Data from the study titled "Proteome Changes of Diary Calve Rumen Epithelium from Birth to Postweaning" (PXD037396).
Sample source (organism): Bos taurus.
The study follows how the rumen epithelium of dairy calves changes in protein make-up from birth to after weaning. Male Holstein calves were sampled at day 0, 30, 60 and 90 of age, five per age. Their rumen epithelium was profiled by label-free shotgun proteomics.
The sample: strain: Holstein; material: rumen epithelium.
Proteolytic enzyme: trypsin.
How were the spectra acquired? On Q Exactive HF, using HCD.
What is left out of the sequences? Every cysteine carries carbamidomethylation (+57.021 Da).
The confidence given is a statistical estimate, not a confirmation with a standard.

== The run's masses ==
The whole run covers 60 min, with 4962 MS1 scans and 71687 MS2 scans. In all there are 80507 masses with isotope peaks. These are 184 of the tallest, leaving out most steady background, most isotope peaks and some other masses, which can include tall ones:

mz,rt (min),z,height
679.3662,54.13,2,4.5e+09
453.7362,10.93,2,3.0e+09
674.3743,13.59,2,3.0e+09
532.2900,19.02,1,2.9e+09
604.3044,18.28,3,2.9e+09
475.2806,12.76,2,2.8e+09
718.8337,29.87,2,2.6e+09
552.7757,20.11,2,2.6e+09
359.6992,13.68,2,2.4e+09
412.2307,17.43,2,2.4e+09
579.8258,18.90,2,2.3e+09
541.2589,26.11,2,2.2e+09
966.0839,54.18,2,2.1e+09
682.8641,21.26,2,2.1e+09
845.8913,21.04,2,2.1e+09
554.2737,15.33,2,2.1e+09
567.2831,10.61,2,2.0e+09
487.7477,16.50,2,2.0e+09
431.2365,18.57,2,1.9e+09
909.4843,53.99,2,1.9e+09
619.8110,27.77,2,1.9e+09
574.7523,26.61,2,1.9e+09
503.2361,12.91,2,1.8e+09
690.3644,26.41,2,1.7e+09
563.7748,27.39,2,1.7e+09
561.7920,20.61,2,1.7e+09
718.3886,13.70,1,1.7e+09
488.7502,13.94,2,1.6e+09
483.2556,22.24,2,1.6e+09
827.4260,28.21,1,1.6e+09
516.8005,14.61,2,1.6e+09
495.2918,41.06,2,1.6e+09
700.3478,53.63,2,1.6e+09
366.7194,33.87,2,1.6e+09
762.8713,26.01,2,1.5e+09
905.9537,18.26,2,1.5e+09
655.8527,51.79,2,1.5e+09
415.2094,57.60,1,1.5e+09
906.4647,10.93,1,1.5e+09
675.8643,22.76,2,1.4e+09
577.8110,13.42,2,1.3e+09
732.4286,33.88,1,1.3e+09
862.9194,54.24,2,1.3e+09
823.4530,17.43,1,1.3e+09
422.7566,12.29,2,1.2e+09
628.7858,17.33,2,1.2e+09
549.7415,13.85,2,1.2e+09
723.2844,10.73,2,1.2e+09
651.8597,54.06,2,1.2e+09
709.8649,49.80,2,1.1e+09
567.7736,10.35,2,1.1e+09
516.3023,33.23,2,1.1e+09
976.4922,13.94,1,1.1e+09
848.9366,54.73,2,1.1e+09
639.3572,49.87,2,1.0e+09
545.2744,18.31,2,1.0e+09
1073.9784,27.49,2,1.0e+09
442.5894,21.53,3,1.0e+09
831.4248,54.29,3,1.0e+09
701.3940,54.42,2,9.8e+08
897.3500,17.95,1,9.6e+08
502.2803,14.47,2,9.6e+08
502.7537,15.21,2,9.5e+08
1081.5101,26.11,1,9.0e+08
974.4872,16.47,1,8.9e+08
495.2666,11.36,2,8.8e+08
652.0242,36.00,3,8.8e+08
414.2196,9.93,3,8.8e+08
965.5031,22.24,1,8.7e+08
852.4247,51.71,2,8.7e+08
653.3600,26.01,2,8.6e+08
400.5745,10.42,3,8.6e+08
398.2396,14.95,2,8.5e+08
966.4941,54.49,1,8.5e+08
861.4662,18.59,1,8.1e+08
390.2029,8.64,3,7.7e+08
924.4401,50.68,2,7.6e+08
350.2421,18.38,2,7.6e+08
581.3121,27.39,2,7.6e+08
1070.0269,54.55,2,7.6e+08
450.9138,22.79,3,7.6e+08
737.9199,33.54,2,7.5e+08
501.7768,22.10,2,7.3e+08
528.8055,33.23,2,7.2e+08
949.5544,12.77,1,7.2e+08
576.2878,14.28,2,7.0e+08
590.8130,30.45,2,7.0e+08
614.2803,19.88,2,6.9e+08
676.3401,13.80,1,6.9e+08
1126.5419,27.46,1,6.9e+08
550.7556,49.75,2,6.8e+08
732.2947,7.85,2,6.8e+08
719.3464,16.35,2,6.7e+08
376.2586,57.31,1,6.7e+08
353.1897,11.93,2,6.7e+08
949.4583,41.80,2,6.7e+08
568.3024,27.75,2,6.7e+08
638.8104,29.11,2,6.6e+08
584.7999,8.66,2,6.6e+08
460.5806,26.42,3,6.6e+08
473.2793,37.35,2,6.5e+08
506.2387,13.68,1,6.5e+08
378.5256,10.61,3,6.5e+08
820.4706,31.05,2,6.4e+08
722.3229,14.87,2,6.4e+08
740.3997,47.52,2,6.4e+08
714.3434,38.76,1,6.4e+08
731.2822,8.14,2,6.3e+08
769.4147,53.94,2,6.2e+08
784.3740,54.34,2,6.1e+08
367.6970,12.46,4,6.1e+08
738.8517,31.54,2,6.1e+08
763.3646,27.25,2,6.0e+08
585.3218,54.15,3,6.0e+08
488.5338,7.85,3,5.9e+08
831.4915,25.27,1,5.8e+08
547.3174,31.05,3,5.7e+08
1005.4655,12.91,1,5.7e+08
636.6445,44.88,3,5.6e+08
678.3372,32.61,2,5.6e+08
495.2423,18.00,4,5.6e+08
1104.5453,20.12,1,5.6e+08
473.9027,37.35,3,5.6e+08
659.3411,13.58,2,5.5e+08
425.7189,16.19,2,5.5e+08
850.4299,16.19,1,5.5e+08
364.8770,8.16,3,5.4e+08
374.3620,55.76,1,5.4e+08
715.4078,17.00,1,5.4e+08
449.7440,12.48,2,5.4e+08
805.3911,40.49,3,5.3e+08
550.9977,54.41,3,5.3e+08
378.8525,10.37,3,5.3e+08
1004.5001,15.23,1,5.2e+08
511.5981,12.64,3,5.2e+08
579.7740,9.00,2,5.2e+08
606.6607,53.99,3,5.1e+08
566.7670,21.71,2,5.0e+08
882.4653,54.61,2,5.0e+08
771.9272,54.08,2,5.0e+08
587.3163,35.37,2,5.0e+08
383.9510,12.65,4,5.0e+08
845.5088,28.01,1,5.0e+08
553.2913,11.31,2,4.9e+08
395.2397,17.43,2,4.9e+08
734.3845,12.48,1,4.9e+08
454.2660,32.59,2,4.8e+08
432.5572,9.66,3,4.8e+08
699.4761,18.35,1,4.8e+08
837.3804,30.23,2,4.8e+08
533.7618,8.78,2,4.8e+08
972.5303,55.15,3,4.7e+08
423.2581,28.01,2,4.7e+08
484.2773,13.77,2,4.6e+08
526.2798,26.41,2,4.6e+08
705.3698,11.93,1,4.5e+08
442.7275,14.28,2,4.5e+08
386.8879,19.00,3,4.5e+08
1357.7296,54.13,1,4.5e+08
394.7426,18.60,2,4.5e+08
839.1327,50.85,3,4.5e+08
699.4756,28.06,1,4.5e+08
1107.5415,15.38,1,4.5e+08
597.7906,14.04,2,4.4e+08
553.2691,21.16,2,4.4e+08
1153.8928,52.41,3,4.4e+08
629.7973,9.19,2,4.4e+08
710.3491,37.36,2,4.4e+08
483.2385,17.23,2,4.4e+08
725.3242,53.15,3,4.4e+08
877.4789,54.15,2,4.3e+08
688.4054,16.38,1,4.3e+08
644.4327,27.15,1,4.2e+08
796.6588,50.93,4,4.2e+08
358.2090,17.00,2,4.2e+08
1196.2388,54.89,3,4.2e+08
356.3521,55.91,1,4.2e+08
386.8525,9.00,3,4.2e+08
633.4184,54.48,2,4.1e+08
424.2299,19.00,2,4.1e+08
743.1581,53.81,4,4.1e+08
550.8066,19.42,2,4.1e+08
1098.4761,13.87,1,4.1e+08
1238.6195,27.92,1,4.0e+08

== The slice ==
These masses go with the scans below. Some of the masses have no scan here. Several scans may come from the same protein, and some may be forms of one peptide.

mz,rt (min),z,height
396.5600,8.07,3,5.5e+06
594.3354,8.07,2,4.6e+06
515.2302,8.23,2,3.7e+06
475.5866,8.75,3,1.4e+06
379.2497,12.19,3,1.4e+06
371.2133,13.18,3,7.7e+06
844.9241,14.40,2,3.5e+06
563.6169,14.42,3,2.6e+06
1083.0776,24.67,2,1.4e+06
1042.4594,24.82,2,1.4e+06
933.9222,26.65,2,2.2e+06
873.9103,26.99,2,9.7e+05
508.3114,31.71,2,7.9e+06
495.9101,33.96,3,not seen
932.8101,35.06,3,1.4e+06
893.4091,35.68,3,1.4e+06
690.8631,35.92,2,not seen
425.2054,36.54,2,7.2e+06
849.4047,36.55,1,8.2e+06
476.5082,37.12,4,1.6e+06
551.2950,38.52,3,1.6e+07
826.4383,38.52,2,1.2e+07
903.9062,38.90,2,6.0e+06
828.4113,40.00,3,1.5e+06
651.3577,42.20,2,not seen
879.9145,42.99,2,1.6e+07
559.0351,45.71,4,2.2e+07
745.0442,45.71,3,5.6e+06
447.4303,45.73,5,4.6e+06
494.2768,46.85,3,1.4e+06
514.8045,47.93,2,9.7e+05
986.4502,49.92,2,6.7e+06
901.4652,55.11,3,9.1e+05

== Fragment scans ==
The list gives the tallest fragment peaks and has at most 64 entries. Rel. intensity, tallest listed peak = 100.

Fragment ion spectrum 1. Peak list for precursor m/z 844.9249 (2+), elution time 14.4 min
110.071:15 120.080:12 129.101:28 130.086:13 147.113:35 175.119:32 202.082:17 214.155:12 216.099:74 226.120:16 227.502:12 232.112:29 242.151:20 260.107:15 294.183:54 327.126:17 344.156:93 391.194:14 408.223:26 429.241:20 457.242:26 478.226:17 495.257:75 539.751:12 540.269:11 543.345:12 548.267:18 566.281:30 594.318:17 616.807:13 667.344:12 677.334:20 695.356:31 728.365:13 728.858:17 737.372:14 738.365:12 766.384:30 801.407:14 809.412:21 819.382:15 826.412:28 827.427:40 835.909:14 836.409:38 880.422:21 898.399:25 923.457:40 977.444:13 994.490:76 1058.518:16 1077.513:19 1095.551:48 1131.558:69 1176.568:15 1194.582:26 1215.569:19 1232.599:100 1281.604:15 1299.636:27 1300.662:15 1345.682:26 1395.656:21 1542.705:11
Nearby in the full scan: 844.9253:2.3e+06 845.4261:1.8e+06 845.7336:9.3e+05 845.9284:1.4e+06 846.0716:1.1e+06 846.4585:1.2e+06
Suggested sequence: SQQITHANNTVSNFK (prob. 99%)
Fragment annotation: {"immonium H": 110.07, "immonium F": 120.08, "y1-H2O": 129.10, "y1-NH3": 130.09, "y1": 147.11, "SN internal": 202.08, "QI-CO internal": 214.16, "b2": 216.10, "QI internal": 242.15, "y2": 294.18, "b3-NH3": 327.13, "b3": 344.16, "y3-NH3": 391.19, "y3": 408.22, "b4": 457.24, "y4-NH3": 478.23, "y4": 495.26, "b10-NH3++": 539.75, "b5-H2O": 540.27, "b10++": 548.27, "y10++": 566.28, "y5": 594.32, "y11++": 616.81, "b6-H2O": 677.33, "b6": 695.36, "y13-H2O++": 728.37, "y13-NH3++": 728.86, "y13++": 737.37, "b7": 766.38, "y14++": 801.41, "y7": 809.41, "p-H2O++": 835.91, "p-NH3++": 836.41, "b8": 880.42, "y8": 923.46, "b9-NH3": 977.44, "b9": 994.49, "b10-H2O": 1077.51, "y10": 1131.56, "b11-H2O": 1176.57, "b11": 1194.58, "y11-NH3": 1215.57, "y11": 1232.60, "b12": 1281.60, "y12": 1345.68, "b13": 1395.66, "b14": 1542.71}

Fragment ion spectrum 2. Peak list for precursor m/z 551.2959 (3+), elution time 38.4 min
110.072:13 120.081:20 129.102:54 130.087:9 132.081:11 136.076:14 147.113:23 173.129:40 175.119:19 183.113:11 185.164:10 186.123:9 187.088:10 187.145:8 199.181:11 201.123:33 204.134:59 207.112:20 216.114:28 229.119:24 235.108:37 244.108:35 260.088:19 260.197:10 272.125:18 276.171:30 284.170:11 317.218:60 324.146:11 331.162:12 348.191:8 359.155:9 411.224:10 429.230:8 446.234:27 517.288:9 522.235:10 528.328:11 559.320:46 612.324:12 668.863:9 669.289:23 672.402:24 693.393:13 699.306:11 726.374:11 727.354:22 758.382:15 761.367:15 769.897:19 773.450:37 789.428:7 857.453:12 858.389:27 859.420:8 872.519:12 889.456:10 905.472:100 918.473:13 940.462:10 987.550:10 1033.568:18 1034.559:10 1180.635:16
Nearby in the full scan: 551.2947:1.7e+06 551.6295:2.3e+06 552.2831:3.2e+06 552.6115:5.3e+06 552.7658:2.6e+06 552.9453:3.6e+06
Suggested sequence: LSDGVFKPDTFQGLK (prob. 99%)
Fragment annotation: {"immonium F": 120.08, "y1-H2O": 129.10, "y1-NH3": 130.09, "y1": 147.11, "a2": 173.13, "b2-H2O": 183.11, "b2": 201.12, "SDG internal": 260.09, "y2": 260.20, "DGV internal": 272.13, "y3": 317.22, "SDGV internal": 359.16, "y9++": 517.29, "y12++": 668.86, "y6": 693.39, "y13++": 726.37, "y14++": 769.90, "y8": 905.47, "y9": 1033.57, "y10": 1180.64}

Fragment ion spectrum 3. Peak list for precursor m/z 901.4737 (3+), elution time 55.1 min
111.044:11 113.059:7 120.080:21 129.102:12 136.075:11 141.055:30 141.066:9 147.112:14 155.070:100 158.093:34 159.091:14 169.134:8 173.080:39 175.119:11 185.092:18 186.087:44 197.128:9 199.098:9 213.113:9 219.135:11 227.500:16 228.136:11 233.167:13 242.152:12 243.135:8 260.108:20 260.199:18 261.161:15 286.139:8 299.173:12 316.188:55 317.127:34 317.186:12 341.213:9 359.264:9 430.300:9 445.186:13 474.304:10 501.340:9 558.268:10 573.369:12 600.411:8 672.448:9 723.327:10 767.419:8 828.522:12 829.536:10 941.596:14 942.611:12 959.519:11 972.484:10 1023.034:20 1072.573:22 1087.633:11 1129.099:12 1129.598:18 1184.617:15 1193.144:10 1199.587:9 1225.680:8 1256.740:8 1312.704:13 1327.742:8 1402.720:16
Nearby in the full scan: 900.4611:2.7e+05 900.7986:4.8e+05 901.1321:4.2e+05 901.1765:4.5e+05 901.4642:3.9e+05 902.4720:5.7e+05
Suggested sequence: NAMQIVGFMDHEAESVLEVVAAVLK with an M+2 precursor (prob. 99%)
Fragment annotation: {"immonium F": 120.08, "y1-H2O": 129.10, "y1": 147.11, "a2": 158.09, "b2": 186.09, "y2": 260.20, "b3": 317.13, "y3": 359.26, "y4": 430.30, "b4": 445.19, "y5": 501.34, "b5": 558.27, "y6": 600.41, "y8": 828.52, "y9": 941.60, "y12": 1256.74}

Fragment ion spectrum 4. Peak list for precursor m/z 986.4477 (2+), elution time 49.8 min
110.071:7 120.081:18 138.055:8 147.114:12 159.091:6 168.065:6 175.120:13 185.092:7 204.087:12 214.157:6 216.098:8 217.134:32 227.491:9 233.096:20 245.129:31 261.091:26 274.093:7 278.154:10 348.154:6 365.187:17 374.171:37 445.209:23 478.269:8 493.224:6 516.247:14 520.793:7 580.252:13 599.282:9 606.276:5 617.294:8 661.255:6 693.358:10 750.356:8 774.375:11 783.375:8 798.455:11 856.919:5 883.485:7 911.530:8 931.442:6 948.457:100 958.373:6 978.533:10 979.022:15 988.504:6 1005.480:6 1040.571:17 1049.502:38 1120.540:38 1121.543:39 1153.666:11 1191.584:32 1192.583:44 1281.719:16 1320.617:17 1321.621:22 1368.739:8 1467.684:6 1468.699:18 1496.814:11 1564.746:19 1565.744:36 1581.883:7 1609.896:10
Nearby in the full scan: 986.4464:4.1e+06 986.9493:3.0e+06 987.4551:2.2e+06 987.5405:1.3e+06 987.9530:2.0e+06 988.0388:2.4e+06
Suggested sequence: EMFPFEAATPTGISASCR (prob. 99%)
Fragment annotation: {"immonium F": 120.08, "y1": 175.12, "a2": 233.10, "b2": 261.09, "FEA internal": 348.15, "PFE internal": 374.17, "PFEA internal": 445.21, "y4": 493.22, "y10-H2O++": 516.25, "y5": 580.25, "PFEAAT internal": 617.29, "y7": 750.36, "y15-NH3++": 774.38, "y9-NH3": 931.44, "y9": 948.46, "y10": 1049.50, "y11": 1120.54, "y11 iso1": 1121.54, "y12": 1191.58, "y12 iso1": 1192.58, "y13": 1320.62, "y13 iso1": 1321.62, "y14": 1467.68, "y15": 1564.75}

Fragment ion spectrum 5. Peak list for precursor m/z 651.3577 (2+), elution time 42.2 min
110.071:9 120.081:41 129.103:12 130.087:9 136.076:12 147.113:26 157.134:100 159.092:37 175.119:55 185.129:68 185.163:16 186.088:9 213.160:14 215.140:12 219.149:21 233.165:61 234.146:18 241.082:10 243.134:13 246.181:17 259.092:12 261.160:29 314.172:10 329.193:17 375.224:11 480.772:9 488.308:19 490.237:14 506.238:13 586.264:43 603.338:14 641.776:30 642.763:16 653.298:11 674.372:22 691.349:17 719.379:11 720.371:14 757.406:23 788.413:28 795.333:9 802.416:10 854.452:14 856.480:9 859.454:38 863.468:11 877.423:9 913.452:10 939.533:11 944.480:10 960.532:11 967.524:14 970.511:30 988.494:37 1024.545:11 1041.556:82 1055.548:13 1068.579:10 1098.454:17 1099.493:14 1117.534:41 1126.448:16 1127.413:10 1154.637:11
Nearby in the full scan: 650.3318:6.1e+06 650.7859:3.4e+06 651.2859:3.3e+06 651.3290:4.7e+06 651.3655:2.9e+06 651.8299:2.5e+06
Suggested sequence: FPPRSTRGAANK (prob. 60%); or other (prob. 40%)
Fragment annotation: {"immonium F": 120.08, "y1-H2O": 129.10, "y1-NH3": 130.09, "y1": 147.11, "y2": 261.16, "y9++": 480.77, "y9": 960.53, "b9": 970.51, "b10-NH3": 1024.55, "b10": 1041.56, "y11": 1154.64}

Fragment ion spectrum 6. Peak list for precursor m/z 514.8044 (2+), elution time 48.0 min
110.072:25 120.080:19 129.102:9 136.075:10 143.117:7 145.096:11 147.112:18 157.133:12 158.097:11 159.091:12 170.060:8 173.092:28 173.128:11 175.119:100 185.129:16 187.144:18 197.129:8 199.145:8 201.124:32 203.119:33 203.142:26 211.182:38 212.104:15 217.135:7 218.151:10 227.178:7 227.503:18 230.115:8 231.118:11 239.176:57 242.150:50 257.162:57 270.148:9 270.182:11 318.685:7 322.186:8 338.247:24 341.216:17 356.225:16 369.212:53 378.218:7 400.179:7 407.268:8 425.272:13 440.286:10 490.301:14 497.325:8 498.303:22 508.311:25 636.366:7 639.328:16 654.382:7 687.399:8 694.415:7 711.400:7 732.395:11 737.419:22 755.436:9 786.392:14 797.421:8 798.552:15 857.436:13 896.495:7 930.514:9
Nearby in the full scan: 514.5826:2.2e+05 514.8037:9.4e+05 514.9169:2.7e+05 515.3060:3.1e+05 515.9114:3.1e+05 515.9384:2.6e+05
Suggested sequence: unidentified

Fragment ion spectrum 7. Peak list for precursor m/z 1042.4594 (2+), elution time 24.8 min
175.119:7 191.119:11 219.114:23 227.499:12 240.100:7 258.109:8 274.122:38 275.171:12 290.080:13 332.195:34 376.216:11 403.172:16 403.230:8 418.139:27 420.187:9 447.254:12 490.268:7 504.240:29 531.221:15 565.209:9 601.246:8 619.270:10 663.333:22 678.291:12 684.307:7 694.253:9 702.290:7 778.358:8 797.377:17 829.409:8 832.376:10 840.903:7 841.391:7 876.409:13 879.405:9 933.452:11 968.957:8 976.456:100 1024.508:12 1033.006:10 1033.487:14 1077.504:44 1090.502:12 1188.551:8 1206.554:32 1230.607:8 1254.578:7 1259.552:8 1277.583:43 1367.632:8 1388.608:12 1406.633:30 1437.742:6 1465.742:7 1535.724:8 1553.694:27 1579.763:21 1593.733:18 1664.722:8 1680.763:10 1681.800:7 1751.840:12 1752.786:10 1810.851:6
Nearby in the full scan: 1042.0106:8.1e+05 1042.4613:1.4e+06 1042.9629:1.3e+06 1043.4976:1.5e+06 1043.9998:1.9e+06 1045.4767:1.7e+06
Suggested sequence: ICEQFEAETPTDSEATQK (prob. 99%)
Fragment annotation: {"EQ-H2O internal": 240.10, "EQ internal": 258.11, "b2": 274.12, "y2": 275.17, "CE internal": 290.08, "y3": 376.22, "CEQ internal": 418.14, "y4": 447.25, "b4": 531.22, "CEQF internal": 565.21, "PTDSEA internal": 601.25, "y6": 663.33, "b5": 678.29, "y7": 778.36, "y15-H2O++": 832.38, "y8": 879.41, "y9": 976.46, "y10": 1077.50, "y11-H2O": 1188.55, "y11": 1206.55, "y12": 1277.58, "y13-H2O": 1388.61, "y13": 1406.63, "y14": 1553.69, "y15-NH3": 1664.72}

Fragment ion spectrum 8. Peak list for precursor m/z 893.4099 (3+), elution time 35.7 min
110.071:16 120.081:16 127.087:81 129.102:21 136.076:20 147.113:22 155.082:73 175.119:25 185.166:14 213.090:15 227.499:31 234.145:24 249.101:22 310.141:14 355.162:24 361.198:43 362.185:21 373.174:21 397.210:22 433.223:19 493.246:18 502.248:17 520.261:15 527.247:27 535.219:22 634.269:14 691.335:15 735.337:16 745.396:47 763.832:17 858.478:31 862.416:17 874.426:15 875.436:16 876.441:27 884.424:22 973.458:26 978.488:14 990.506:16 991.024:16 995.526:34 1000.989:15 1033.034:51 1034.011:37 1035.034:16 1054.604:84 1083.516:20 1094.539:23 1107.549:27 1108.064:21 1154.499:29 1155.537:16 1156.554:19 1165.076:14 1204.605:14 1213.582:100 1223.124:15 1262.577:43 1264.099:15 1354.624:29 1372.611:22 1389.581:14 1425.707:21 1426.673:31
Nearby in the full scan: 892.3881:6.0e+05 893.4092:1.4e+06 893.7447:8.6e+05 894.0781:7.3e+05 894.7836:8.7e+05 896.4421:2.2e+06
Suggested sequence: GPPDFSS[Phospho]DEEREPTPVLGSGAAVAGR (prob. 55%); or GPPDFS[Phospho]SDEEREPTPVLGSGAAVAGR (prob. 15%); or GPPDFSSDEEREPT[Phospho]PVLGSGAAVAGR (prob. 15%); or other (prob. 15%)
Fragment annotation, taking the likeliest candidate: {"immonium F": 120.08, "a2": 127.09, "b2": 155.08, "y1": 175.12, "PPD internal": 310.14, "y9": 745.40, "b14-H3PO4++": 763.83, "y10": 858.48, "y21-H3PO4++": 1034.01, "y12": 1054.60, "y22-H3PO4++": 1107.55, "y24-H3PO4++": 1213.58, "y24++": 1262.58}

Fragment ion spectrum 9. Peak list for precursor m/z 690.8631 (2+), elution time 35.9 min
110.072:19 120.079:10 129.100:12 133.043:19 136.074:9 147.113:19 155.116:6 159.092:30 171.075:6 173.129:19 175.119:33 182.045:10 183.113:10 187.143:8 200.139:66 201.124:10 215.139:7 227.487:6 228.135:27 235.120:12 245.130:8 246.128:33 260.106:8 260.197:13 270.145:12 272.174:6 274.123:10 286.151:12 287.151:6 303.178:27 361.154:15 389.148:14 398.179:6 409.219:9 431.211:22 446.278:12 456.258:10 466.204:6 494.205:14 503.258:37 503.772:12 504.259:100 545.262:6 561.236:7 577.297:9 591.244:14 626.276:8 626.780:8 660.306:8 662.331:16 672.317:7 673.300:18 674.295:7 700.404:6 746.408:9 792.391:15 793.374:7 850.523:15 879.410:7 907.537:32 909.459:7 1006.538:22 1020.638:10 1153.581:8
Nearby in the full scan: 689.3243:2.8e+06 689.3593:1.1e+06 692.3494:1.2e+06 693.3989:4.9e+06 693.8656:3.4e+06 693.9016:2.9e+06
Suggested sequence: NIFPYHYVTVK (prob. 90%)
Fragment annotation: {"immonium H": 110.07, "immonium F": 120.08, "immonium Y": 136.07, "y1": 147.11, "a2": 200.14, "b2": 228.14, "y8++": 503.77, "y8": 1006.54}

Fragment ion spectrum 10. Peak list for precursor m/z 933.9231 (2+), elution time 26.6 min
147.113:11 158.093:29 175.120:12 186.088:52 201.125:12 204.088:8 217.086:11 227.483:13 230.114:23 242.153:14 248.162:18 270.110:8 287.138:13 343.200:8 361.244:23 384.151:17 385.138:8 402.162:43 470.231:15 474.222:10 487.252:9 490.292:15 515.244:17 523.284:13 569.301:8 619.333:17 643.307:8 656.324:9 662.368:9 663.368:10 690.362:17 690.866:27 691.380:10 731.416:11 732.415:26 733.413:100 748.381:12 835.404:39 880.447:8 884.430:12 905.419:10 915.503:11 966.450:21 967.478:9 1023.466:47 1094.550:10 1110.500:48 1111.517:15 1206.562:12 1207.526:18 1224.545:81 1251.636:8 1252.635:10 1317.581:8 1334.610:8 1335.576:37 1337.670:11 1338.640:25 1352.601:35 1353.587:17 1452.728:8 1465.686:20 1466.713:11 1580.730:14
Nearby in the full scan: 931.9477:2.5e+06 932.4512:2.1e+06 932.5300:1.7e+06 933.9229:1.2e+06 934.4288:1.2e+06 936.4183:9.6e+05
Suggested sequence: NATDLQNSGMSEEELTK (prob. 99%)
Fragment annotation: {"y1": 147.11, "a2": 158.09, "b2": 186.09, "y2": 248.16, "b3-NH3": 270.11, "b3": 287.14, "y3": 361.24, "b4-H2O": 384.15, "b4-NH3": 385.14, "b4": 402.16, "a5": 487.25, "y4": 490.29, "b5": 515.24, "y5": 619.33, "b6": 643.31, "y6": 748.38, "y7": 835.40, "y8": 966.45, "y9": 1023.47, "y10": 1110.50, "y11-NH3": 1207.53, "y11": 1224.55, "y12-H2O": 1334.61, "y12-NH3": 1335.58, "y12": 1352.60, "y13": 1465.69, "y14": 1580.73}

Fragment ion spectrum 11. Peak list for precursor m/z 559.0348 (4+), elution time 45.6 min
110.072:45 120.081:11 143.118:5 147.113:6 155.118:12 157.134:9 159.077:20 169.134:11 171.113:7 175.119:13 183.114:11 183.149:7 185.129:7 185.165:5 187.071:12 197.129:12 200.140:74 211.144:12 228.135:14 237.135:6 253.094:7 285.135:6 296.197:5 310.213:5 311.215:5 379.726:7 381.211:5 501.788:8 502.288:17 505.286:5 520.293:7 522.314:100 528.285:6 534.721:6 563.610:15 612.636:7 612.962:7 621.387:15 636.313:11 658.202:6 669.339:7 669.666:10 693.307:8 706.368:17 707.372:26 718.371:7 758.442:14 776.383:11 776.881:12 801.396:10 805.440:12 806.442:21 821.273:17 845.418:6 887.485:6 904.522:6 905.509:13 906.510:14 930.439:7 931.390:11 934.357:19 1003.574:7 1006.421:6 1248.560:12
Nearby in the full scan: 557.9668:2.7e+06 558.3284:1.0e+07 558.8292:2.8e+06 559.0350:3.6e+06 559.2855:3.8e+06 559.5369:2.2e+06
Suggested sequence: NIVAFHDFSSDLEHVPHLR (prob. 99%)
Fragment annotation: {"immonium H": 110.07, "immonium F": 120.08, "VA-CO internal": 143.12, "VP-CO internal": 169.13, "VA internal": 171.11, "y1": 175.12, "VP internal": 197.13, "a2": 200.14, "b2": 228.14, "HV internal": 237.14, "HD internal": 253.09, "FH internal": 285.14, "y6++": 379.73, "b4-NH3": 381.21, "y4-NH3": 505.29, "y4": 522.31, "b5-NH3": 528.29, "y14+++": 563.61, "y15+++": 612.64, "y5": 621.39, "y16+++": 636.31, "y17+++": 669.34, "y6": 758.44, "y13++": 776.38, "y13++ iso1": 776.88, "y7": 887.49}

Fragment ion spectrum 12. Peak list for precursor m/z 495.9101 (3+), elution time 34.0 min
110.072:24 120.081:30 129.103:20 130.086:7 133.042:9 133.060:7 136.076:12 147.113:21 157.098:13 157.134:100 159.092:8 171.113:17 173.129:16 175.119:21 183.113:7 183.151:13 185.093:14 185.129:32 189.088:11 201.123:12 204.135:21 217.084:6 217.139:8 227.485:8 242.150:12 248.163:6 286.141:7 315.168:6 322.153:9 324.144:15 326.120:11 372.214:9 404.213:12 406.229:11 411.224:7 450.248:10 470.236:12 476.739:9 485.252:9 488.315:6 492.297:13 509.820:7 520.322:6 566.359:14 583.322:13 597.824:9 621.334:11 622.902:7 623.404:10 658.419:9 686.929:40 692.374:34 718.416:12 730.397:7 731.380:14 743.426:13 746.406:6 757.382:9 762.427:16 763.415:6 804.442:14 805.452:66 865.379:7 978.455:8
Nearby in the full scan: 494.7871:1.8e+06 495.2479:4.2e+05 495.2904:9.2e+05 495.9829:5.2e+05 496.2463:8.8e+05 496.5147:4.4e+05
Suggested sequence: ALWHLSCDVAEGK (prob. 99%)
Fragment annotation: {"immonium H": 110.07, "y1-H2O": 129.10, "y1-NH3": 130.09, "immonium C(cam)": 133.04, "y1": 147.11, "a2": 157.13, "immonium W": 159.09, "b2": 185.13, "y2": 204.14, "DVA internal": 286.14, "y3-H2O": 315.17, "y4": 404.21, "y8": 865.38, "y9": 978.46}

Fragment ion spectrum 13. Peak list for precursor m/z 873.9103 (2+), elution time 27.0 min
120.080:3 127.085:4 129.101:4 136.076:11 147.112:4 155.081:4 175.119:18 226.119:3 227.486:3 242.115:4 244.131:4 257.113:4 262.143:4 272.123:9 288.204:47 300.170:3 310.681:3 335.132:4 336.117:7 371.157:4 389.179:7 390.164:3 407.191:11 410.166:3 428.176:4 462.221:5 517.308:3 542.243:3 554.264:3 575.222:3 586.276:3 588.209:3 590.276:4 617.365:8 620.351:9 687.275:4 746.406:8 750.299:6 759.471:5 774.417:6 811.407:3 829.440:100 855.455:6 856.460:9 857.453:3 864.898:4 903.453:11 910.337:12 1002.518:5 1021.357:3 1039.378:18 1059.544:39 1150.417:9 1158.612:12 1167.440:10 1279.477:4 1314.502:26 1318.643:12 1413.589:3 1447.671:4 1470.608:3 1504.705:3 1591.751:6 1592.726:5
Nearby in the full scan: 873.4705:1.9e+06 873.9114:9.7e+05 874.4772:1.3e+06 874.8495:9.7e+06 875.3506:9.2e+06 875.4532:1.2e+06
Suggested sequence: GPSGECVGVEEQASALR with an M+1 precursor (prob. 99%)
Fragment annotation: {"a2": 127.09, "b2": 155.08, "y1": 175.12, "b3": 242.12, "y2": 288.20, "PSGE internal": 371.16, "b5-H2O": 410.17, "b5": 428.18, "y5": 517.31, "b6": 588.21, "b7": 687.28, "y7": 774.42, "p-NH3++": 864.90, "y8": 903.45, "y9": 1002.52, "y10": 1059.54, "y11": 1158.61, "y12": 1318.64, "y13": 1447.67, "y14": 1504.71, "y15": 1591.75}

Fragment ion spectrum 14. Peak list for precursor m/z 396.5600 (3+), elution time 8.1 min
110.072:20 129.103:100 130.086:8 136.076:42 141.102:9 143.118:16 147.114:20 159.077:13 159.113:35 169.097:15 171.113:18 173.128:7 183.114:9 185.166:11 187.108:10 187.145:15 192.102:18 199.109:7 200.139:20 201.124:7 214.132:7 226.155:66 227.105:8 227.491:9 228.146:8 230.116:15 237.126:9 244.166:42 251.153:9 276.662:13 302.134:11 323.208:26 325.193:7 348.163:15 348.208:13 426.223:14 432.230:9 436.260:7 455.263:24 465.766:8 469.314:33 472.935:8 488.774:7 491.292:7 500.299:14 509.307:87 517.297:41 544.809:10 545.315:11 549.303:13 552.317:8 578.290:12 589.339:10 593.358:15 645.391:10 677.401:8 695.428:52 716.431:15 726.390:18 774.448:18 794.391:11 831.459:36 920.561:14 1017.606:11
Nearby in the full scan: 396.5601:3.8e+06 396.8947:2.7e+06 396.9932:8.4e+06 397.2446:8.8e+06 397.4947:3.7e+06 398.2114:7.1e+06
Suggested sequence: VASVDAKPTATK (prob. 99%)
Fragment annotation: {"y1-H2O": 129.10, "y1-NH3": 130.09, "a2": 143.12, "y1": 147.11, "b2": 171.11, "y9++": 465.77, "y5": 517.30, "y11++": 544.81, "y11++ iso1": 545.32, "y6": 645.39, "y7": 716.43, "y8": 831.46}

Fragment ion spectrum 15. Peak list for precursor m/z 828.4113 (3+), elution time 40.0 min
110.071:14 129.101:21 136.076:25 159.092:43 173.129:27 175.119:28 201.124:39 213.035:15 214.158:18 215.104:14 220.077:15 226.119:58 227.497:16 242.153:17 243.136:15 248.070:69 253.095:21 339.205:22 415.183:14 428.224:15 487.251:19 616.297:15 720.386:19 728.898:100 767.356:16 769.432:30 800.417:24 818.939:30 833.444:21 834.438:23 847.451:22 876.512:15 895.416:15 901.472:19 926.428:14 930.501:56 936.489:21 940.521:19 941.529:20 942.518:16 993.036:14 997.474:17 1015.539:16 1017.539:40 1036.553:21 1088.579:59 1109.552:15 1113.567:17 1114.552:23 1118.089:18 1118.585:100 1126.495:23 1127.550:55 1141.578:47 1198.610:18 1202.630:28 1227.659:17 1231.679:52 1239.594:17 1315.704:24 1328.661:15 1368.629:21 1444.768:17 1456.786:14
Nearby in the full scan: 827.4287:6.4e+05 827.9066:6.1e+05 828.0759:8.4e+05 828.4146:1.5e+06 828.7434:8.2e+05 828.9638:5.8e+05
Suggested sequence: SCYSLADQLELNPDFSRPNKK with an M+1 precursor (prob. 90%)
Fragment annotation: {"y1-H2O": 129.10, "immonium Y": 136.08, "a2": 220.08, "b2": 248.07, "y14-H2O++": 834.44, "y7": 876.51, "y16++": 936.49, "y17++": 993.04, "y18++": 1036.55, "y9": 1088.58, "y19-NH3++": 1109.55, "y19++": 1118.09, "y19++ iso1": 1118.59, "y10": 1202.63, "y11": 1315.70, "y12": 1444.77}

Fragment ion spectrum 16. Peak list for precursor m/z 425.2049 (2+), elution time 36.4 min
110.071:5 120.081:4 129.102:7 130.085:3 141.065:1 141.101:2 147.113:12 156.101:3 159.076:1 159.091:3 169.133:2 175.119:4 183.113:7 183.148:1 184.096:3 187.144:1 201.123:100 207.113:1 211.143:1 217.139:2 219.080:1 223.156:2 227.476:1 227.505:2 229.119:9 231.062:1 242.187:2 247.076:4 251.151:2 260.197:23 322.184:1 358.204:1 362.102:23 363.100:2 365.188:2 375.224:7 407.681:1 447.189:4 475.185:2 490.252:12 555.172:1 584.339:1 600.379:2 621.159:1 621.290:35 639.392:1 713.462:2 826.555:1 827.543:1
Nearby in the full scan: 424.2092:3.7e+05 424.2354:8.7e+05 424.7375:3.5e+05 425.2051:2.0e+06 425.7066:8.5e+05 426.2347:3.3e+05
Suggested sequence: DLMDDLK (prob. 99%)
Fragment annotation: {"y1-H2O": 129.10, "y1-NH3": 130.09, "y1": 147.11, "a2": 201.12, "MD-CO internal": 219.08, "b2": 229.12, "DD internal": 231.06, "y2-H2O": 242.19, "MD internal": 247.08, "y2": 260.20, "MDD internal": 362.10, "y3": 375.22, "a4": 447.19, "b4": 475.19, "y4": 490.25, "y5": 621.29}

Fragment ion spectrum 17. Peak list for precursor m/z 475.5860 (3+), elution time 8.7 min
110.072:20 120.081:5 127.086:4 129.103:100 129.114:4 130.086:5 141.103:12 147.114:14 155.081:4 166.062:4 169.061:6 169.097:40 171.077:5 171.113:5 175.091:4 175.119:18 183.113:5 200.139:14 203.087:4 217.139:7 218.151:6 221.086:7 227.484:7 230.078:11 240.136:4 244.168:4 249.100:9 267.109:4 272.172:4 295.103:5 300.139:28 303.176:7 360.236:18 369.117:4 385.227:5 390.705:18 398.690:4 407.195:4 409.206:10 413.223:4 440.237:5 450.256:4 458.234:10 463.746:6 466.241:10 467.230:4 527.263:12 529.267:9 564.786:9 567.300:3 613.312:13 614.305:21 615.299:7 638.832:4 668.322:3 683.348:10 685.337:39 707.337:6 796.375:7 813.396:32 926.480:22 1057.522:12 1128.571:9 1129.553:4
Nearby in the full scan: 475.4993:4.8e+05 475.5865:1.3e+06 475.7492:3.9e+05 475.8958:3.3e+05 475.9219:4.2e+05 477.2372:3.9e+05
Suggested sequence: AKPAMLQASSHQR (prob. 99%)
Fragment annotation: {"immonium H": 110.07, "immonium R": 129.11, "y1": 175.12, "b2-NH3": 183.11, "b2": 200.14, "PAM internal": 300.14, "y2": 303.18, "y7-NH3++": 398.69, "y7++": 407.20, "y11+++": 409.21, "PAML internal": 413.22, "y3": 440.24, "y8++": 463.75, "y4": 527.26, "y9++": 529.27, "y10++": 564.79, "y11++": 613.31, "y5": 614.31, "y6-NH3": 668.32, "y6": 685.34, "y7-NH3": 796.38, "y7": 813.40, "y8": 926.48, "y9": 1057.52, "y10": 1128.57}

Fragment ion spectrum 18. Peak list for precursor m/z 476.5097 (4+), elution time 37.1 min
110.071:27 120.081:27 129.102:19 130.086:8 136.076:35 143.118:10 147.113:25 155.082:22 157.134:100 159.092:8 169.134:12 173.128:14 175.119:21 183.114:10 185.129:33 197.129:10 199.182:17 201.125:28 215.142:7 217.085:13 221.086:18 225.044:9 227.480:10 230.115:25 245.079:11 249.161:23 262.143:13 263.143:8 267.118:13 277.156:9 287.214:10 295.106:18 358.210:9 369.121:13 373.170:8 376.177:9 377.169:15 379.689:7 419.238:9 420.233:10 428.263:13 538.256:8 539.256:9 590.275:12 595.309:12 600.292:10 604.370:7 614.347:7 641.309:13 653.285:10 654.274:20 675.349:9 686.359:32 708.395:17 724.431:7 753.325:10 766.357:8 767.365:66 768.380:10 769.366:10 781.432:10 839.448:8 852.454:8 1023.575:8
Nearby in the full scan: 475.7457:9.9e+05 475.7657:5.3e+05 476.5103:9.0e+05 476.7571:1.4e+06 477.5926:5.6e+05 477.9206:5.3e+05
Suggested sequence: unknown

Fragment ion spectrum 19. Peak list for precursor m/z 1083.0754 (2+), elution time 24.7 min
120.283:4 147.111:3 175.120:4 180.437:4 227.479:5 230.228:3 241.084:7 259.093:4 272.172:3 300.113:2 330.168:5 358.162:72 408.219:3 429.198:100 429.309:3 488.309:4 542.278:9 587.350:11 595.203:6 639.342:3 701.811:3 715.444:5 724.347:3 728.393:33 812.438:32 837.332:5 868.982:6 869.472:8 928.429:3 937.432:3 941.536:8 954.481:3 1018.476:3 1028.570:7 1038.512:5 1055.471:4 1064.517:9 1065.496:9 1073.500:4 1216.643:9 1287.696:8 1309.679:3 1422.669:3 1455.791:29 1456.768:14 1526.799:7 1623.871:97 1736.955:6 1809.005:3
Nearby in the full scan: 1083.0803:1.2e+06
Suggested sequence: [Acetyl]-SEVALPAPAASTSPEKPSAGKK (prob. 99%)
Fragment annotation: {"y1": 147.11, "b2-H2O": 241.08, "b2": 259.09, "a3": 330.17, "b3": 358.16, "b4": 429.20, "b5": 542.28, "y6": 587.35, "b6": 639.34, "y7": 715.44, "y15++": 728.39, "y17++": 812.44, "y18++": 868.98, "y9": 941.54, "y10": 1028.57, "y12": 1216.64, "y13": 1287.70, "y15": 1455.79, "y16": 1526.80, "y17": 1623.87, "y18": 1736.96}

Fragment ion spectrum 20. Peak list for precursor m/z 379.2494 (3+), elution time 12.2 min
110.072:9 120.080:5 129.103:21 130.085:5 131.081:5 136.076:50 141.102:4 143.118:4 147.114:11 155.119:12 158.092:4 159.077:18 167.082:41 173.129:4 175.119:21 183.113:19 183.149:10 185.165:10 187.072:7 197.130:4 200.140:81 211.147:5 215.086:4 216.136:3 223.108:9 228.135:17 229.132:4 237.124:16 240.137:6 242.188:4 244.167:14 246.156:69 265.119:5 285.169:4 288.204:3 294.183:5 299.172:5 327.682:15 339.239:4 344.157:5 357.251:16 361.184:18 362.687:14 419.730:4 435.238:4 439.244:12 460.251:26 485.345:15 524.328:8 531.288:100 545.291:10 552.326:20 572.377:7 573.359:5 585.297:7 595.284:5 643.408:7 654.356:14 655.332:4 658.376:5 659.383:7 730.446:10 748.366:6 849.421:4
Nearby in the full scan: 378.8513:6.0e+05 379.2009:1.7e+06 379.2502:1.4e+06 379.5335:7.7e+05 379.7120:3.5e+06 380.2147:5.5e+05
Suggested sequence: RQPGLVPLKK (prob. 90%)
Fragment annotation: {"y1-H2O": 129.10, "y1-NH3": 130.09, "y1": 147.11, "b2": 285.17, "b4": 439.24, "y4": 485.35, "b5": 552.33, "b7-H2O": 730.45}

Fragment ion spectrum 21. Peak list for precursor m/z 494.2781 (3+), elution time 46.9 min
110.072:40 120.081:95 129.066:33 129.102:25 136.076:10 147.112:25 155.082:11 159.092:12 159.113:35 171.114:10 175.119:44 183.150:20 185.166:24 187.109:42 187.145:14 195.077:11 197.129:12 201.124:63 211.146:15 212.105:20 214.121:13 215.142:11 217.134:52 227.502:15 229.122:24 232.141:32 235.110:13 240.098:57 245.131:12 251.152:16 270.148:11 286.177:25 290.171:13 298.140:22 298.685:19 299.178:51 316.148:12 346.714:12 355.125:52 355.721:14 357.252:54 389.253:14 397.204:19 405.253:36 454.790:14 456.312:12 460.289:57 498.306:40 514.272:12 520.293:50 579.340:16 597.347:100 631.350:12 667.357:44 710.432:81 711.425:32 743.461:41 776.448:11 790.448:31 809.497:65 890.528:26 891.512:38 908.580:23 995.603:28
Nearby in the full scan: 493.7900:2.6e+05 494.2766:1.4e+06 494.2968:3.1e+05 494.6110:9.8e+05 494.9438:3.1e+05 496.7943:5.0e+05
Suggested sequence: EQDLSVVIHTLAR (prob. 99%)
Fragment annotation: {"immonium H": 110.07, "y1": 175.12, "b2-H2O": 240.10, "SVV internal": 286.18, "y5-H2O++": 290.17, "y5++": 299.18, "y6-H2O++": 346.71, "b3-H2O": 355.13, "y6++": 355.72, "y7++": 405.25, "y8++": 454.79, "y4": 460.29, "y9++": 498.31, "y5-H2O": 579.34, "y5": 597.35, "y6": 710.43, "y7": 809.50, "y8": 908.58, "y9": 995.60}

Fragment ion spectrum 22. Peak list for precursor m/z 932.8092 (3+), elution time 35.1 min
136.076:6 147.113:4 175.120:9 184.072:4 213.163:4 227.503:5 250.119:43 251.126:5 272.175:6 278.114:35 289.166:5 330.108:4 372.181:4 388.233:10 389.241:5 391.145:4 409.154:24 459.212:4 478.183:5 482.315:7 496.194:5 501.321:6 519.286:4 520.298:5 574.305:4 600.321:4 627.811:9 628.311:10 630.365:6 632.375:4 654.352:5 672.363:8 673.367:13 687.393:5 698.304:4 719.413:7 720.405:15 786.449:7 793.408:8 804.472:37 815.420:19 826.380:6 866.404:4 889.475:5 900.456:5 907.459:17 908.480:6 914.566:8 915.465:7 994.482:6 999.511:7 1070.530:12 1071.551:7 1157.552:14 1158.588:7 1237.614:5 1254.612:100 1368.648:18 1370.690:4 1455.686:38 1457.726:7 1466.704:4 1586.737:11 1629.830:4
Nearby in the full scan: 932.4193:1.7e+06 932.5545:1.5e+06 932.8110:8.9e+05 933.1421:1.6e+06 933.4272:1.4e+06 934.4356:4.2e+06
Suggested sequence: LVCQVGENVPAPGTGEQQQPGPAPLPR (prob. 90%)
Fragment annotation: {"y1": 175.12, "b2": 213.16, "y2": 272.18, "y4": 482.32, "b5": 600.32, "y8": 804.47, "y16++": 815.42, "b9": 999.51, "y21++": 1070.53, "y14-H2O": 1457.73, "y16": 1629.83}
Probably co-isolated: NYMSNPSYNYEIVNR/2 at m/z 932.42, with b2 278.11, y2 289.17, y3 388.23, b3 409.15, y10 1254.61, y12 1455.69, y13 1586.74

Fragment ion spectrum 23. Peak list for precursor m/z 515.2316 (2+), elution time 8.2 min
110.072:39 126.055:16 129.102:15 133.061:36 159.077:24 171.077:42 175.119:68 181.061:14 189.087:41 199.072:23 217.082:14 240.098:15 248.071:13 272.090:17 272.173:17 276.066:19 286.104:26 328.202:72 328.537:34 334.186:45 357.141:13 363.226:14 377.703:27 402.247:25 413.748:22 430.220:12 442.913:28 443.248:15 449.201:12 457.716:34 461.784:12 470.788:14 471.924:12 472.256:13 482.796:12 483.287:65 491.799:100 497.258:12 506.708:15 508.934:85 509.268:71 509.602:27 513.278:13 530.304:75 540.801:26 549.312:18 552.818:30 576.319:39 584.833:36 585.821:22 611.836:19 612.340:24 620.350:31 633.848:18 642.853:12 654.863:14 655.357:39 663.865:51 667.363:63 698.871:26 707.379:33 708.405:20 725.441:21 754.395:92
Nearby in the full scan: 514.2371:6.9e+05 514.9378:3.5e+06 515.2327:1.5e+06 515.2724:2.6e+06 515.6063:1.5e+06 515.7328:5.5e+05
Suggested sequence: HSDCAGVGAR (prob. 90%)
Fragment annotation: {"immonium H": 110.07, "y1": 175.12, "b5++": 286.10, "y4": 402.25, "p-NH3++": 506.71, "y6-NH3": 513.28, "y6": 530.30}

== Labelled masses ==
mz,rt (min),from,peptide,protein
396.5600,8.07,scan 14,VASVDAKPTATK,H1-1
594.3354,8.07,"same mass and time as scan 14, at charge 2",VASVDAKPTATK,H1-1
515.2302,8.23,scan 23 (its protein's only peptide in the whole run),HSDCAGVGAR,MEGF8 (rests on one peptide)
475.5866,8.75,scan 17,AKPAMLQASSHQR,a variant or close relative of ACLY
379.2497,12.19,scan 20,RQPGLVPLKK,NUP98
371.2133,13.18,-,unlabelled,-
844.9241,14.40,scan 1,SQQITHANNTVSNFK,HSPH1
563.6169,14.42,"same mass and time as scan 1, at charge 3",SQQITHANNTVSNFK,HSPH1
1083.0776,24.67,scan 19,[Acetyl]-SEVALPAPAASTSPEKPSAGKK,H1-1
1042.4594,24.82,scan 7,ICEQFEAETPTDSEATQK,PEX19
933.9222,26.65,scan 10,NATDLQNSGMSEEELTK,PEX19
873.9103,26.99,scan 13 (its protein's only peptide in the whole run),GPSGECVGVEEQASALR with an M+1 precursor,EPB41 (rests on one peptide)
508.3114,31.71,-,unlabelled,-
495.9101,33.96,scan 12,ALWHLSCDVAEGK,AGL
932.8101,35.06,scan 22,LVCQVGENVPAPGTGEQQQPGPAPLPR,EGLN1
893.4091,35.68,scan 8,GPPDFSS[Phospho]DEEREPTPVLGSGAAVAGR (site uncertain),TMPO
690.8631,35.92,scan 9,NIFPYHYVTVK,AGL
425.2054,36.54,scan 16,DLMDDLK,ANXA4
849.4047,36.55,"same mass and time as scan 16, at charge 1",DLMDDLK,ANXA4
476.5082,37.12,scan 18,unlabelled,-
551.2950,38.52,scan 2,LSDGVFKPDTFQGLK,PRELP
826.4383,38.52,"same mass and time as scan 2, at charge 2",LSDGVFKPDTFQGLK,PRELP
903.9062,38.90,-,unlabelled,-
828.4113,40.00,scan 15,SCYSLADQLELNPDFSRPNKK with an M+1 precursor,AGL
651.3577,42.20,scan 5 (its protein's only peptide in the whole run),FPPRSTRGAANK (uncertain),"CDCA7, if the peptide is right (rests on one peptide)"
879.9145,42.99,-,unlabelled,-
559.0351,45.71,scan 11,NIVAFHDFSSDLEHVPHLR,PRELP
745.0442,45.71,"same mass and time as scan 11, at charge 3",NIVAFHDFSSDLEHVPHLR,PRELP
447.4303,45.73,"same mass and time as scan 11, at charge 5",NIVAFHDFSSDLEHVPHLR,PRELP
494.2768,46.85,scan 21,EQDLSVVIHTLAR,CASTOR1
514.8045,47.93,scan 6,unlabelled,-
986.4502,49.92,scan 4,EMFPFEAATPTGISASCR,TMPO
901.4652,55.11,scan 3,NAMQIVGFMDHEAESVLEVVAAVLK with an M+2 precursor,MYO1B

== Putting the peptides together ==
- Scans 2 and 11: 2 peptides of Prolargin (PRELP, Q9GKN8). These scans cover residues 206-220 and 334-352 of its 381 residues.
- Scans 4 and 8: 2 peptides of Thymopoietin (TMPO, F1MCA8). These scans cover residues 61-86 and 545-562 of its 652 residues.
- Scans 7 and 10: 2 peptides of Peroxisomal biogenesis factor 19 (PEX19, Q3SZD1). These scans cover residues 139-155 and 228-245 of its 299 residues.
- Scans 9, 12 and 15: 3 peptides of Glycogen debranching enzyme (AGL, A0AAA9SJD1). These scans cover residues 171-191, 253-265 and 1304-1314 of its 1579 residues.
- Scans 14 and 19: 2 peptides of Histone H1.1 (H1-1, G3N131). These scans cover residues 2-23 and 114-125 of its 218 residues.